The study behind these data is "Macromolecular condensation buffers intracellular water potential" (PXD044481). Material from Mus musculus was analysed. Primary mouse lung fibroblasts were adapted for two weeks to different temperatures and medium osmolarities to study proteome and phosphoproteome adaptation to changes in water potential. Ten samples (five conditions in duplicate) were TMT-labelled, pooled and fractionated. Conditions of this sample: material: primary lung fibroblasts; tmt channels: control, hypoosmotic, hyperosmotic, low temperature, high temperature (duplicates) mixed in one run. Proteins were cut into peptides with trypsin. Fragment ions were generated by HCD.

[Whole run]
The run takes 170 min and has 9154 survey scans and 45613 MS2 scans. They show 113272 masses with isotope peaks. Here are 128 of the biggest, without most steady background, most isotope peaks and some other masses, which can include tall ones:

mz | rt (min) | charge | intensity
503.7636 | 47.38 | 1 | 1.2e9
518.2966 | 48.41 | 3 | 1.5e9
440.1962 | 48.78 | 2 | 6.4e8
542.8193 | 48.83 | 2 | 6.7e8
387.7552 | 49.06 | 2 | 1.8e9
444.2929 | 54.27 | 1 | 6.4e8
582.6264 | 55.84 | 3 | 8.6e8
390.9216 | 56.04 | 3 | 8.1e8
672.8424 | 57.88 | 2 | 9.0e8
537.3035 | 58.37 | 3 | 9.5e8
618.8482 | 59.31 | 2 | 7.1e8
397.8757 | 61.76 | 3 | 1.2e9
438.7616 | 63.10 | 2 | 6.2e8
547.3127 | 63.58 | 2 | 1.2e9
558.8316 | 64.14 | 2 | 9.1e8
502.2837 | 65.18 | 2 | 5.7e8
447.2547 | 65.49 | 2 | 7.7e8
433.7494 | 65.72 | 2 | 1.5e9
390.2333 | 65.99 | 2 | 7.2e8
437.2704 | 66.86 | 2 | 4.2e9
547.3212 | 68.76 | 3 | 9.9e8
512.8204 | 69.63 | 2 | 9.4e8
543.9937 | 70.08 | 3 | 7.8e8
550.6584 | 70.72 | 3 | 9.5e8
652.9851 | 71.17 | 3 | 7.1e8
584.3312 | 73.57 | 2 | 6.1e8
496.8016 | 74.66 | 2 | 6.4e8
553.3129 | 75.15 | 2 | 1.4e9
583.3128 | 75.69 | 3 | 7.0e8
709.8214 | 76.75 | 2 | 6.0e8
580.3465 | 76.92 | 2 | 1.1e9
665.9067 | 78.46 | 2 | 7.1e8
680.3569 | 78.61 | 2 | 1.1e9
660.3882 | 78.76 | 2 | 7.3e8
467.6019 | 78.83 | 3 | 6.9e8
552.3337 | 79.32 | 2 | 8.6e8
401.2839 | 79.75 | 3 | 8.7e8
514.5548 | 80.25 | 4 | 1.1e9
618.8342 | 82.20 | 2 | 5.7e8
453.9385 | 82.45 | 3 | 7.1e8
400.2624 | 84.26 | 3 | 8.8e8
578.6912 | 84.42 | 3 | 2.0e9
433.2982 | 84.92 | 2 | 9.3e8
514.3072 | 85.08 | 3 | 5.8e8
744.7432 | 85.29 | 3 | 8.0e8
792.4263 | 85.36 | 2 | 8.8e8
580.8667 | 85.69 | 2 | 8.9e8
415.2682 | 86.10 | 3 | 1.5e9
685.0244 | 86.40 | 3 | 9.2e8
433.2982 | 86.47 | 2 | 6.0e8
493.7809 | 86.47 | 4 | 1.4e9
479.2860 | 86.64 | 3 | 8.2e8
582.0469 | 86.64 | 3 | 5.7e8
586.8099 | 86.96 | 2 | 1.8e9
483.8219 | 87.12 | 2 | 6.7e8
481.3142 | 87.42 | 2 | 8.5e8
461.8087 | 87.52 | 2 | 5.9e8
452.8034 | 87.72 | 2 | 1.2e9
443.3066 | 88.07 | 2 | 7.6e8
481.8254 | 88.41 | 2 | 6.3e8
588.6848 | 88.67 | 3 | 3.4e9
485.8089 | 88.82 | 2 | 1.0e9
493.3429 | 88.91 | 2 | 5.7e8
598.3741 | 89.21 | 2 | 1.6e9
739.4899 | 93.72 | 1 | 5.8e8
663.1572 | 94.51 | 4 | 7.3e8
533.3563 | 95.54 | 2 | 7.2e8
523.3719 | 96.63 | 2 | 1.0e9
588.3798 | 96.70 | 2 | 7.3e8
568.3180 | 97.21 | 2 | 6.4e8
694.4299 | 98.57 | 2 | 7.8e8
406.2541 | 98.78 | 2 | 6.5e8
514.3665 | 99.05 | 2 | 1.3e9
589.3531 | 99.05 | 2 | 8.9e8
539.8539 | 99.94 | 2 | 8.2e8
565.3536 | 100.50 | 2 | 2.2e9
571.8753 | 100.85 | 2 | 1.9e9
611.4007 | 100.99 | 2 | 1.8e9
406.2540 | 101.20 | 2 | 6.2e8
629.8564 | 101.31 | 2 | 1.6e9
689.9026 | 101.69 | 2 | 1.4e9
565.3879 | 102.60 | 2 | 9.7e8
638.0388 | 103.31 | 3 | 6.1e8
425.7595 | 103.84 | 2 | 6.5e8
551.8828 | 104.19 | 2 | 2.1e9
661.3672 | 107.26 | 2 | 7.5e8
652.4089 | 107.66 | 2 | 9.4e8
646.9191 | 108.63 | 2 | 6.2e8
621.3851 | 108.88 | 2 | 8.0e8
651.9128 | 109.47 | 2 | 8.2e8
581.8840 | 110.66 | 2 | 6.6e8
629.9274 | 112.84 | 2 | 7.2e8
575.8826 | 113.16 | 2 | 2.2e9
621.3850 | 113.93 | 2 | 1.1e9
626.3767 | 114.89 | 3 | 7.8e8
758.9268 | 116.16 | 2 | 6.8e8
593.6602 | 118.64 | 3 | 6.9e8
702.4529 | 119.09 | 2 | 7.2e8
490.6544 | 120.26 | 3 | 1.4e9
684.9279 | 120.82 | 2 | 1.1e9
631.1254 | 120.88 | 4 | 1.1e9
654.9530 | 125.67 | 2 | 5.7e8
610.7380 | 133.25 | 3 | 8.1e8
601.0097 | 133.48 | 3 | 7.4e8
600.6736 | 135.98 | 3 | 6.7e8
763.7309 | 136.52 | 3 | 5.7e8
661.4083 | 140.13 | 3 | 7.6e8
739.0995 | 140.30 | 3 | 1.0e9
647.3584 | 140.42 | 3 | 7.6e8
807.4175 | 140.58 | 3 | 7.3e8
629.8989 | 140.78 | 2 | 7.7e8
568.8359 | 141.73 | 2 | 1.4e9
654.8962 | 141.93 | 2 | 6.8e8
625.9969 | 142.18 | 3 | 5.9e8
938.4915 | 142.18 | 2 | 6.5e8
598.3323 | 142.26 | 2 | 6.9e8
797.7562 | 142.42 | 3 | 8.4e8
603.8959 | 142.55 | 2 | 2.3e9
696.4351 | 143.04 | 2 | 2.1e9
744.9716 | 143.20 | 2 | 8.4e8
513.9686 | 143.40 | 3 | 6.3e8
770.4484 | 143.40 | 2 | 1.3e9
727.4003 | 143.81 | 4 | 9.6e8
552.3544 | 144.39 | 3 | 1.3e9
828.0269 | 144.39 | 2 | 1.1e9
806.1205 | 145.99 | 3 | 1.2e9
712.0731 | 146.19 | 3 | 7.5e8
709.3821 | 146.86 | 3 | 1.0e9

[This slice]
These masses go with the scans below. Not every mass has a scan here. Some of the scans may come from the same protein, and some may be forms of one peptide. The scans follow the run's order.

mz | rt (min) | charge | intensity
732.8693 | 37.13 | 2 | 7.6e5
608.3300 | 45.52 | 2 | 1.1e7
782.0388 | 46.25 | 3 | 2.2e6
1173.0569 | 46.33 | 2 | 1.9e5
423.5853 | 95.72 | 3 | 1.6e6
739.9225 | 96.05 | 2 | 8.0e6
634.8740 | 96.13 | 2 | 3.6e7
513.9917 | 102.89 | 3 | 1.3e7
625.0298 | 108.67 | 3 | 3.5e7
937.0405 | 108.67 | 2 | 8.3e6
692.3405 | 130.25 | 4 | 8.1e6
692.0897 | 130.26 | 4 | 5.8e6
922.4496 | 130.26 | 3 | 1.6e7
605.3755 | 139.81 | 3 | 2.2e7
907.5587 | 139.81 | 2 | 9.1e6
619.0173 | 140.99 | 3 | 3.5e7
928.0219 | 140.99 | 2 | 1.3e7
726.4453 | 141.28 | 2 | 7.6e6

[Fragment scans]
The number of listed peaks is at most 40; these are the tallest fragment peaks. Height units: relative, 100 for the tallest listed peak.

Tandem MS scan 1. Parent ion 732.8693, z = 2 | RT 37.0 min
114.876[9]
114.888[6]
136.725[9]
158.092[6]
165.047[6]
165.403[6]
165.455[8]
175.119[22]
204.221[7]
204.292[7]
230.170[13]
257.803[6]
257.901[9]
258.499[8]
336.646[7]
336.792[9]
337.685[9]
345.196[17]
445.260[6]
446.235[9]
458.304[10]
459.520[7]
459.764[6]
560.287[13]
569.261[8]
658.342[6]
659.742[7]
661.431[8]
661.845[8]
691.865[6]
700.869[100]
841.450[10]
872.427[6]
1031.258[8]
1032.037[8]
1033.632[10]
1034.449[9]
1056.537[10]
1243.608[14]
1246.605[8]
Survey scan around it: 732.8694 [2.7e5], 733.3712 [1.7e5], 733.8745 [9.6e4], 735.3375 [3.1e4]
Best match: [+229.1629]-DQSPSQM[+15.9949]ASLR - 0.90
Interpreted peaks:
158.092: y1-NH3
175.119: y1
230.170: cleaved tag
345.196: b1
445.260: a2
560.287: b3
700.869: prec-CH4SO 2+
841.450: y8-CH4SO
872.427: b6
1056.537: y10-CH4SO

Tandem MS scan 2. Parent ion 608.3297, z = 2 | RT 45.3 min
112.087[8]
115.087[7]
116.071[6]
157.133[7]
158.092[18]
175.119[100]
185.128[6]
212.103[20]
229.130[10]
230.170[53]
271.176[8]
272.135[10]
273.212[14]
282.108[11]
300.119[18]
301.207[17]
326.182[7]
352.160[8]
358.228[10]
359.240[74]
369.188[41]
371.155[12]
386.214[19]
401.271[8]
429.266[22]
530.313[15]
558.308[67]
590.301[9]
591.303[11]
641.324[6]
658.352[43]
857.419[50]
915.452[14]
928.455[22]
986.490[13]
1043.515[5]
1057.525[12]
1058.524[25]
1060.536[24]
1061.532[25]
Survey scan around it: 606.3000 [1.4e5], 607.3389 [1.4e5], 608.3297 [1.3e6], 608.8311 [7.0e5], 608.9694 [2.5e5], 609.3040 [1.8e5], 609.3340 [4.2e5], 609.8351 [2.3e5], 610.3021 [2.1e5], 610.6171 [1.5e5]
Best match: [+229.1629]-AGAEPSDAIR - 0.99
Interpreted peaks:
112.087: imm. R-NH3
157.133: internal AI-CO
158.092: y1-NH3
175.119: y1
185.128: internal AI
230.170: cleaved tag
271.176: y2-NH3
273.212: a1
282.108: internal PSD-H2O
300.119: internal PSD
301.207: b1
358.228: b2
359.240: y3
371.155: internal PSDA
401.271: a3
429.266: b3
530.313: a4
558.308: b4
641.324: y6-NH3
658.352: y6
857.419: b7
915.452: y9
928.455: b8

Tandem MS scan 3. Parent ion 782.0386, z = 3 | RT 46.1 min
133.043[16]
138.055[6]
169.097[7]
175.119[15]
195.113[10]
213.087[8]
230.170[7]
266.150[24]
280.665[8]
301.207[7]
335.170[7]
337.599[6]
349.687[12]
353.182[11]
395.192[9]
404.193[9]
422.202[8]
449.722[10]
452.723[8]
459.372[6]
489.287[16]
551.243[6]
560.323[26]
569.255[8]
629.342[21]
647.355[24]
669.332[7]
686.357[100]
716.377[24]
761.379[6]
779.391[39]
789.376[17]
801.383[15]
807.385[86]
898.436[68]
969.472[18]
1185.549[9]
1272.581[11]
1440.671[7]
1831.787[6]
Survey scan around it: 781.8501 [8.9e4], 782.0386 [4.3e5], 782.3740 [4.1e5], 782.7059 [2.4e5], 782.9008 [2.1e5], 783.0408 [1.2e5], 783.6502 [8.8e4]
Best match: [+229.1629]-ASTASC[+57.0215]PPASSEAPDGPTNAAR - 0.99
Interpreted peaks:
133.043: imm. C(cam)
169.097: internal PA
175.119: y1
195.113: internal PP
213.087: internal PD
230.170: cleaved tag
266.150: internal PPA
301.207: b1
335.170: y7-NH3 2+
353.182: internal PPAS
449.722: y9 2+
489.287: b3
560.323: b4
569.255: internal PPASSE
647.355: b5
669.332: y7-NH3
686.357: y7
779.391: a6
789.376: b6-H2O
801.383: y8
807.385: b6
898.436: y9
969.472: y10
1185.549: y12
1272.581: y13
1440.671: y15

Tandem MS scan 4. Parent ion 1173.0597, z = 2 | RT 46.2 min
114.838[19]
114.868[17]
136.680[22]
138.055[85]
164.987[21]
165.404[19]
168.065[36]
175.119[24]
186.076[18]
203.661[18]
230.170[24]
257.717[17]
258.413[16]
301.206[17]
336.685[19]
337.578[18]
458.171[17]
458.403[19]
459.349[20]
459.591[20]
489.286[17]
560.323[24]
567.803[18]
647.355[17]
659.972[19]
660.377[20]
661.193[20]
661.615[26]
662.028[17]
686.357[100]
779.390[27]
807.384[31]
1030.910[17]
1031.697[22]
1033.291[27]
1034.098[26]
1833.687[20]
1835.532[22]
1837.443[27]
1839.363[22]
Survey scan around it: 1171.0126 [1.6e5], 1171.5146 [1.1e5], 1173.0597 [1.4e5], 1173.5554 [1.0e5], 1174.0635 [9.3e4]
Best match: [+229.1629]-ASTASC[+57.0215]PPASSEAPDGPTNAAR with an M+1 precursor - 0.90
Interpreted peaks:
175.119: y1
230.170: cleaved tag
301.206: b1
489.286: b3
560.323: b4
647.355: b5
686.357: y7
779.390: a6
807.384: b6

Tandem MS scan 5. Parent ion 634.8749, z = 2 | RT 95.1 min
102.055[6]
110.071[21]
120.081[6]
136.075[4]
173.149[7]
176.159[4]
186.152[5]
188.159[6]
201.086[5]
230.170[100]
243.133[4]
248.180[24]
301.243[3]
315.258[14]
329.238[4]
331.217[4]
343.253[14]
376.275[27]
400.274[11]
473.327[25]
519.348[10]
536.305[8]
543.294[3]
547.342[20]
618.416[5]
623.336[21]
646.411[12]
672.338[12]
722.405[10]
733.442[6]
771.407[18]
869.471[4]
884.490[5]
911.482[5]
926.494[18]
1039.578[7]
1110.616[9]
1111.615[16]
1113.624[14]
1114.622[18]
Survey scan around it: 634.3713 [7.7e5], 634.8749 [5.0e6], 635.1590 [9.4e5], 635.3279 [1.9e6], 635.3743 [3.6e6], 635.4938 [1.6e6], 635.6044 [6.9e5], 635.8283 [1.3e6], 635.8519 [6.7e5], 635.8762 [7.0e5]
Best match: [+229.1629]-LGFVSC[+57.0215]K[+229.1629] - 0.99
Interpreted peaks:
120.081: imm. F
230.170: cleaved tag
315.258: a1
343.253: b1
376.275: y1
400.274: b2
519.348: a3
536.305: y2
547.342: b3
618.416: a4
623.336: y3
646.411: b4
722.405: y4
733.442: b5
869.471: y5
926.494: y6

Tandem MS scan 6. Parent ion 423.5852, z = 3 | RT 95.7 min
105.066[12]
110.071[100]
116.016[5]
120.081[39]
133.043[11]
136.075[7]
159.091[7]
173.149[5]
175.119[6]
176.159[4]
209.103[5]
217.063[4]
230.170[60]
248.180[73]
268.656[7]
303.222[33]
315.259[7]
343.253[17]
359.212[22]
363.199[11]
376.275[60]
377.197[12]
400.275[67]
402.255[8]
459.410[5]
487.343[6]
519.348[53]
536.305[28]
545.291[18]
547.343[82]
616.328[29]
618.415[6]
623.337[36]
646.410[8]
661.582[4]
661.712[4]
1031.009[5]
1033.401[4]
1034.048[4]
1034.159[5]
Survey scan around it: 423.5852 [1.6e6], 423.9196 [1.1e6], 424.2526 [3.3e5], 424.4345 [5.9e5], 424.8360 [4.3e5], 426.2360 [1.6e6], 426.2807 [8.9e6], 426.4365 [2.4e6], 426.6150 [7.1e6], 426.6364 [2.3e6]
The same neutral mass as scan 5, at another charge. The peaks in common include scan 5's b1, b2, b3, b4, y1, y2 and y3.
Best match: [+229.1629]-LGFVSC[+57.0215]K[+229.1629] - 0.99
Interpreted peaks:
120.081: imm. F
133.043: imm. C(cam)
230.170: cleaved tag
268.656: y2 2+
315.259: a1
343.253: b1
376.275: y1
400.275: b2
519.348: a3
536.305: y2
547.343: b3
618.415: a4
623.337: y3
646.410: b4

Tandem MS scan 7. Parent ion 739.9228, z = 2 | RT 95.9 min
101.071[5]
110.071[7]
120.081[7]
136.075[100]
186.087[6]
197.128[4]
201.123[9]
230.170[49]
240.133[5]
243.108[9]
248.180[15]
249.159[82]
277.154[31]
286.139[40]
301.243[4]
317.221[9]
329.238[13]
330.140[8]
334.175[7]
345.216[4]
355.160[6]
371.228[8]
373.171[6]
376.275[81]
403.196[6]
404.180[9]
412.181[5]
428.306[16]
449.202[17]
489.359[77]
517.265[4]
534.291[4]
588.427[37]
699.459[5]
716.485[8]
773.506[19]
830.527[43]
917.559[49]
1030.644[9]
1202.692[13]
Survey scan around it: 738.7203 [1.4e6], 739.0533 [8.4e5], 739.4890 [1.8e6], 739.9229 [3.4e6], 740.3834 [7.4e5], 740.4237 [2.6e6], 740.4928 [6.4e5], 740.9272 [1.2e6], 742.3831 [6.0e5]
Best match: YLGDLSGGQVLK[+229.1629] - 0.99
Interpreted peaks:
101.071: imm. Q
136.075: imm. Y
186.087: internal GQ
201.123: internal LS
230.170: cleaved tag
243.108: internal GGQ
249.159: a2
277.154: b2
286.139: internal LGD
330.140: internal SGGQ
334.175: b3
373.171: internal GDLS
376.275: y1
449.202: b4
489.359: y2
588.427: y3
699.459: y4-NH3
716.485: y4
773.506: y5
830.527: y6
917.559: y7
1030.644: y8
1202.692: y10

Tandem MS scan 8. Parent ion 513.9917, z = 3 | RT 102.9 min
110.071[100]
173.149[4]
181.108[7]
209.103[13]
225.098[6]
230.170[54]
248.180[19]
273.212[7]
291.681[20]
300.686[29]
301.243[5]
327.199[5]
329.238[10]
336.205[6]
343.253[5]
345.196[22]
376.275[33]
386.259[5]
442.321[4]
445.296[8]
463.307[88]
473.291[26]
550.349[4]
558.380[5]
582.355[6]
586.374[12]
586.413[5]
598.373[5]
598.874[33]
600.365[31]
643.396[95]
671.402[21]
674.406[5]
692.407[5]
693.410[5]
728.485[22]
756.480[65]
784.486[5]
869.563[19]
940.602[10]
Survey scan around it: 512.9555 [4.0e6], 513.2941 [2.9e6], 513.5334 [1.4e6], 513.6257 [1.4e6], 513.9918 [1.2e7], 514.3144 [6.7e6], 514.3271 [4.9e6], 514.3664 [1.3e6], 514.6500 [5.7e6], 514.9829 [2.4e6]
Best match: [+229.1629]-VGSLGLLAHSK[+229.1629] - 0.99
Interpreted peaks:
110.071: imm. H
181.108: internal AH-CO
209.103: internal AH
225.098: internal HS
230.170: cleaved tag
291.681: y3-H2O 2+
300.686: y3 2+
301.243: a1
327.199: y4-H2O 2+
329.238: b1
336.205: y4 2+
376.275: y1
386.259: b2
445.296: a3
463.307: y2
473.291: b3
558.380: a4
582.355: y3-H2O
586.374: b4
600.365: y3
643.396: b5
671.402: y4
728.485: a6
756.480: b6
784.486: y5
869.563: b7
940.602: b8

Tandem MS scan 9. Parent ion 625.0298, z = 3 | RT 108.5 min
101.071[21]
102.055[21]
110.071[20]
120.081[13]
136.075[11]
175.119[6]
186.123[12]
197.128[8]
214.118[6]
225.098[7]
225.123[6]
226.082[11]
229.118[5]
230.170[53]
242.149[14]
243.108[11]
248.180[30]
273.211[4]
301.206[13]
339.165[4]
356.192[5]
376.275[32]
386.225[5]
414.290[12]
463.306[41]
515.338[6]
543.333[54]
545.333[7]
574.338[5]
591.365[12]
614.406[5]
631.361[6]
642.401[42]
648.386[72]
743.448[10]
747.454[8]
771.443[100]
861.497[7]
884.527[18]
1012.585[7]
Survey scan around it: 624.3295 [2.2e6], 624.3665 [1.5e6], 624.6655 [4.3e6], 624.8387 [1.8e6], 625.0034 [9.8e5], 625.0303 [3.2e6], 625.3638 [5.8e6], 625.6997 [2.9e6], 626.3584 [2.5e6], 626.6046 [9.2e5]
Best match: [+229.1629]-ALEVELQNVGQSK[+229.1629] - 0.99
Interpreted peaks:
101.071: imm. Q
102.055: imm. E
186.123: internal NV-CO
214.118: internal NV
229.118: internal EV
230.170: cleaved tag
242.149: internal LQ
243.108: internal QN
273.211: a1
301.206: b1
356.192: internal LQN
376.275: y1
414.290: b2
463.306: y2
515.338: a3
543.333: b3
574.338: y3-NH3
591.365: y3
614.406: a4
631.361: y4-NH3
642.401: b4
648.386: y4
743.448: a5
747.454: y5
771.443: b5
861.497: y6
884.527: b6
1012.585: b7

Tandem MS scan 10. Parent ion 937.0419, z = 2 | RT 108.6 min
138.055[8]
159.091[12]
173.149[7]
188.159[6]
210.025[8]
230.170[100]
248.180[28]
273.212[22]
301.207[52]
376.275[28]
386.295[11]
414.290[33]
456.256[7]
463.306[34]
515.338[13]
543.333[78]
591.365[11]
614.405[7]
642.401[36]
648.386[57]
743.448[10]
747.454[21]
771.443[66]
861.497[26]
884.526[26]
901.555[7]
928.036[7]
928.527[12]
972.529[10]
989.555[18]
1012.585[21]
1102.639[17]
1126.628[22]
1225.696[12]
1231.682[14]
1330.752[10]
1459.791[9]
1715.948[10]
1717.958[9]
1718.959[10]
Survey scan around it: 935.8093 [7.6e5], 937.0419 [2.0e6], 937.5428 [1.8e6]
Same neutral mass as scan 9, at another charge and at about the same time. Recurring here: scan 9's b6, b7, y1, y2, y3, y4, y5 and y6.
Best match: [+229.1629]-ALEVELQNVGQSK[+229.1629] - 0.99
Interpreted peaks:
230.170: cleaved tag
273.212: a1
301.207: b1
376.275: y1
386.295: a2
414.290: b2
463.306: y2
515.338: a3
543.333: b3
591.365: y3
614.405: a4
642.401: b4
648.386: y4
743.448: a5
747.454: y5
771.443: b5
861.497: y6
884.526: b6
928.036: prec-H2O 2+
928.527: prec-NH3 2+
972.529: y7-NH3
989.555: y7
1012.585: b7
1102.639: y8
1126.628: b8
1225.696: b9
1231.682: y9
1330.752: y10
1459.791: y11

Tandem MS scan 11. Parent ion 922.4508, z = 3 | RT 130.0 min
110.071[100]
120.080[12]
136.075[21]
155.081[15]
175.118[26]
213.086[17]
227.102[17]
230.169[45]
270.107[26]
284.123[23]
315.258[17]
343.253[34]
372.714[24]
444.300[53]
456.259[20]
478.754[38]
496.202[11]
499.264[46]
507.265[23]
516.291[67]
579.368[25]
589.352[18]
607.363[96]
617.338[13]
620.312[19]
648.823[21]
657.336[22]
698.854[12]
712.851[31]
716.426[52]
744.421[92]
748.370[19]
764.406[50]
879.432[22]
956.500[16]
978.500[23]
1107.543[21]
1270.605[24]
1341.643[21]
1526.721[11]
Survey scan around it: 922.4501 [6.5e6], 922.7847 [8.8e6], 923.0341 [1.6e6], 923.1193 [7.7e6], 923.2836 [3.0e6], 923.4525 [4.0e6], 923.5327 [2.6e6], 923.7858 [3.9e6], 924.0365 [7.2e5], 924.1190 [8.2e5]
Best match: [+229.1629]-ITYHPDGPEGQAYEVDFTPPFR - 0.99
Interpreted peaks:
110.071: imm. H
120.080: imm. F
136.075: imm. Y
155.081: internal GP
175.118: y1
213.086: internal PD
227.102: internal PE
230.169: cleaved tag
270.107: internal PDG
284.123: internal GPE
315.258: a1
343.253: b1
372.714: b4 2+
444.300: b2
478.754: b6 2+
496.202: internal PDGPE
499.264: y4-NH3
507.265: b7 2+
516.291: y4
579.368: a3
589.352: b3-H2O
607.363: b3
617.338: y5
620.312: b9 2+
648.823: b10 2+
712.851: b11 2+
716.426: a4
744.421: b4
748.370: b12 2+
764.406: y6
879.432: y7
956.500: b6
978.500: y8
1107.543: y9
1270.605: y10
1341.643: y11
1526.721: y13

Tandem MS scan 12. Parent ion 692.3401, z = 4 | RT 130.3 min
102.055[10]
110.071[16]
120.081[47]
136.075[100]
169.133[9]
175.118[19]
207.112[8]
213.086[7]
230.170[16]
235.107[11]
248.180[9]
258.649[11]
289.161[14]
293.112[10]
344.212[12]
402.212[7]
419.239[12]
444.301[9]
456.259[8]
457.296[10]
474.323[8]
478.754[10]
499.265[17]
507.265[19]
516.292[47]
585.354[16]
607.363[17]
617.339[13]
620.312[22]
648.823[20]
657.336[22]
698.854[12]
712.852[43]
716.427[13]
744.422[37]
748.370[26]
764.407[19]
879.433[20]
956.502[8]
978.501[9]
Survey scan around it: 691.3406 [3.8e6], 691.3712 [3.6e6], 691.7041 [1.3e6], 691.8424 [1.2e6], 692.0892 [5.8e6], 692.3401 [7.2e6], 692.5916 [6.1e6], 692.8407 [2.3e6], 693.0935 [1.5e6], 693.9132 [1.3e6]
Best match: [+229.1629]-ITYHPDGPEGQAYEVDFTPPFR with an M+1 precursor - 0.99
Interpreted peaks:
102.055: imm. E
110.071: imm. H
120.081: imm. F
136.075: imm. Y
175.118: y1
207.112: internal AY-CO
213.086: internal PD
230.170: cleaved tag
235.107: internal AY
258.649: y4 2+
293.112: internal YE
402.212: y3-NH3
419.239: y3
444.301: b2
478.754: b6 2+
499.265: y4-NH3
507.265: b7 2+
516.292: y4
607.363: b3
617.339: y5
620.312: b9 2+
648.823: b10 2+
712.852: b11 2+
716.427: a4
744.422: b4
748.370: b12 2+
764.407: y6
879.433: y7
956.502: b6
978.501: y8

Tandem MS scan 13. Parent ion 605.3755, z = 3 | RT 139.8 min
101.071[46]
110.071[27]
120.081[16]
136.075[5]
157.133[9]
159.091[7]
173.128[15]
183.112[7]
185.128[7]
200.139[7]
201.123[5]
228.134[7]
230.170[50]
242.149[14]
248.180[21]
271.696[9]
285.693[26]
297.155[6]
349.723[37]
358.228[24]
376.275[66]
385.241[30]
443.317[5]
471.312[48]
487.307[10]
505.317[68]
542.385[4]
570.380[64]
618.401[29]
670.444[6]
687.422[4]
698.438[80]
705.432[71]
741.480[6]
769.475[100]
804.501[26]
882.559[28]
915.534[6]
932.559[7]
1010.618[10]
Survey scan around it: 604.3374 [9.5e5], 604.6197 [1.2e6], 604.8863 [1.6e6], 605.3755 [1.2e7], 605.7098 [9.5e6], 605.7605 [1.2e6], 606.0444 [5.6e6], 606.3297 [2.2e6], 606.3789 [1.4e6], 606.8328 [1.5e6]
Best match: [+229.1629]-QLVQALQVSLEK[+229.1629] - 0.99
Interpreted peaks:
101.071: imm. Q
157.133: internal AL-CO
173.128: internal SL-CO
183.112: internal SL-H2O
185.128: internal AL
200.139: internal VQ-CO
201.123: internal SL
228.134: internal VQ
230.170: cleaved tag
242.149: internal LQ
358.228: b1
376.275: y1
443.317: a2
471.312: b2
487.307: y2-H2O
505.317: y2
542.385: a3
570.380: b3
618.401: y3
670.444: a4
687.422: y4-H2O
698.438: b4
705.432: y4
741.480: a5
769.475: b5
804.501: y5
882.559: b6
915.534: y6-NH3
932.559: y6
1010.618: b7

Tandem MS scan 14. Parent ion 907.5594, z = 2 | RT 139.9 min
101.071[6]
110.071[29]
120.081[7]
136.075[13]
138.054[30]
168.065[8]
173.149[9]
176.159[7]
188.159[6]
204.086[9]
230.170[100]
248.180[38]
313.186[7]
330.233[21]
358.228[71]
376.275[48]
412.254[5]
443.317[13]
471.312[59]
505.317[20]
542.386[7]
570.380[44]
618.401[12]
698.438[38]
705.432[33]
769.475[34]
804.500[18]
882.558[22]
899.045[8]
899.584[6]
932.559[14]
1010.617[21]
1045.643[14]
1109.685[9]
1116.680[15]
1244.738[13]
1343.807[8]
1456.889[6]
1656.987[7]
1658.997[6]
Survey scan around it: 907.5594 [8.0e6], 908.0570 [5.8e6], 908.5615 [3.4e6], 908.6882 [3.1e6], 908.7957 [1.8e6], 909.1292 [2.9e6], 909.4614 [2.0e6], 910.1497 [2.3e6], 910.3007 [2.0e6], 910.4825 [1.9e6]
The same neutral mass as scan 13, in a different charge state and at about the same time. Recurring here: scan 13's b6, b7, y1, y2, y3, y4, y5 and y6.
Best match: [+229.1629]-QLVQALQVSLEK[+229.1629] - 0.99
Interpreted peaks:
101.071: imm. Q
230.170: cleaved tag
313.186: internal QAL
330.233: a1
358.228: b1
376.275: y1
412.254: internal LVQA
443.317: a2
471.312: b2
505.317: y2
542.386: a3
570.380: b3
618.401: y3
698.438: b4
705.432: y4
769.475: b5
804.500: y5
882.558: b6
899.045: prec-NH3 2+
932.559: y6
1010.617: b7
1045.643: y7
1109.685: b8
1116.680: y8
1244.738: y9
1343.807: y10
1456.889: y11

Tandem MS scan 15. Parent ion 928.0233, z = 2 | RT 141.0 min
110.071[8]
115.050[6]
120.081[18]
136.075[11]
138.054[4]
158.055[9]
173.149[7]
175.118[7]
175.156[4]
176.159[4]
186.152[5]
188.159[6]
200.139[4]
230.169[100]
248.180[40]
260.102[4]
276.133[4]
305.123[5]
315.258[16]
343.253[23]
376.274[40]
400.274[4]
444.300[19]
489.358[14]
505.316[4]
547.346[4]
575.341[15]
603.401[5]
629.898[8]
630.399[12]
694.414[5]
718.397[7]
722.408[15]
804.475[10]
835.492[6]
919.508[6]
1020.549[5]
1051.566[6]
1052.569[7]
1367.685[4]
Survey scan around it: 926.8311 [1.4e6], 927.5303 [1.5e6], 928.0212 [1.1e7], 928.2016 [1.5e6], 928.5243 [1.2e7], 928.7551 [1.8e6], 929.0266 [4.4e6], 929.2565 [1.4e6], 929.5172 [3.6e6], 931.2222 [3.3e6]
Best match: [+229.1629]-LTMFLTDSNNIK[+229.1629] - 0.99
Interpreted peaks:
120.081: imm. F
230.169: cleaved tag
315.258: a1
343.253: b1
376.274: y1
444.300: b2
489.358: y2
547.346: a3
575.341: b3
603.401: y3
694.414: a4
722.408: b4
804.475: y5
835.492: b5
919.508: y6
1020.549: y7
1051.566: b7
1052.569: b7 iso1

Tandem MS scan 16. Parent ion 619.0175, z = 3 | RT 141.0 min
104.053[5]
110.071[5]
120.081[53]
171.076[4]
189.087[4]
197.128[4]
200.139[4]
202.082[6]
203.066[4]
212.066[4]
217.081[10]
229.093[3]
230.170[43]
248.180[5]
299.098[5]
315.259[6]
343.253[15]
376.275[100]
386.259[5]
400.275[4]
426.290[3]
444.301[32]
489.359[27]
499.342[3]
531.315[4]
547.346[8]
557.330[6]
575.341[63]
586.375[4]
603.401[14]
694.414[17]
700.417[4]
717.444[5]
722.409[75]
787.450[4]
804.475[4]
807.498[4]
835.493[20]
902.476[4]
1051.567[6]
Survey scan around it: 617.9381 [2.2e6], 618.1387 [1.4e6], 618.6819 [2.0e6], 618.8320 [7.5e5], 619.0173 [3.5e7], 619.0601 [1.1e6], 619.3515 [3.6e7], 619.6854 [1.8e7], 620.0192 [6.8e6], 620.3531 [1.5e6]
Same neutral mass as scan 15, in a different charge state and at about the same time. The peaks in common include that scan's b3, b4, b5, b7, y1, y2, y3 and y5.
Best match: [+229.1629]-LTMFLTDSNNIK[+229.1629] - 0.99
Interpreted peaks:
104.053: imm. M
120.081: imm. F
189.087: internal TD-CO
202.082: internal SN
203.066: internal DS
217.081: internal TD
229.093: internal NN
230.170: cleaved tag
315.259: a1
343.253: b1
376.275: y1
426.290: b2-H2O
444.301: b2
489.359: y2
547.346: a3
557.330: b3-H2O
575.341: b3
586.375: y3-NH3
603.401: y3
694.414: a4
700.417: y4-NH3
717.444: y4
722.409: b4
787.450: y5-NH3
804.475: y5
807.498: a5
835.493: b5
902.476: y6-NH3
1051.567: b7

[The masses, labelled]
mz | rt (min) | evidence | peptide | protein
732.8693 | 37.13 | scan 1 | [+229.1629]-DQSPSQM[+15.9949]ASLR | Hmox1
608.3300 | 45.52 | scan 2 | [+229.1629]-AGAEPSDAIR | Trip13
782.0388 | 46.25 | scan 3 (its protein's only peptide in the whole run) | [+229.1629]-ASTASC[+57.0215]PPASSEAPDGPTNAAR | Pitpnm1 (rests on one peptide)
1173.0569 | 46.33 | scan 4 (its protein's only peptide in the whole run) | [+229.1629]-ASTASC[+57.0215]PPASSEAPDGPTNAAR with an M+1 precursor | Pitpnm1 (rests on one peptide)
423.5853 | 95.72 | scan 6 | [+229.1629]-LGFVSC[+57.0215]K[+229.1629] | Yars1
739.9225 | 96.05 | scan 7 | YLGDLSGGQVLK[+229.1629] | Hmox1
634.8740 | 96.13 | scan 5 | [+229.1629]-LGFVSC[+57.0215]K[+229.1629] | Yars1
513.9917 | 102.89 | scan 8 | [+229.1629]-VGSLGLLAHSK[+229.1629] | Golga3
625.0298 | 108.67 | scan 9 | [+229.1629]-ALEVELQNVGQSK[+229.1629] | Golga3
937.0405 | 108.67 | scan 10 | [+229.1629]-ALEVELQNVGQSK[+229.1629] | Golga3
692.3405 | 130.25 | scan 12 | [+229.1629]-ITYHPDGPEGQAYEVDFTPPFR with an M+1 precursor | Kars1
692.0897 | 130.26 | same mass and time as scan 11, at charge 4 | [+229.1629]-ITYHPDGPEGQAYEVDFTPPFR | Kars1
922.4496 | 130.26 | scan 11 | [+229.1629]-ITYHPDGPEGQAYEVDFTPPFR | Kars1
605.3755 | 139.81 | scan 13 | [+229.1629]-QLVQALQVSLEK[+229.1629] | Golga3
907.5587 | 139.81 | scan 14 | [+229.1629]-QLVQALQVSLEK[+229.1629] | Golga3
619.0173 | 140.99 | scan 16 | [+229.1629]-LTMFLTDSNNIK[+229.1629] | Kars1
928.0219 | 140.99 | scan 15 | [+229.1629]-LTMFLTDSNNIK[+229.1629] | Kars1
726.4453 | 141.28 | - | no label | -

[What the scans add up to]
- Scans 1 and 7: 2 peptides of Heme oxygenase 1 (Hmox1, P14901). These scans cover residues 137-148 and 227-237 of its 289 residues.
- Scans 8, 9, 10, 13 and 14: 3 peptides of Golgin subfamily A member 3 (Golga3, P55937). These scans cover residues 223-233, 1042-1054 and 1168-1179 of its 1487 residues.
- Scans 11, 12, 15 and 16: 2 peptides of Lysine--tRNA ligase (Kars1, Q99MN1). These scans cover residues 369-390 and 552-563 of its 595 residues.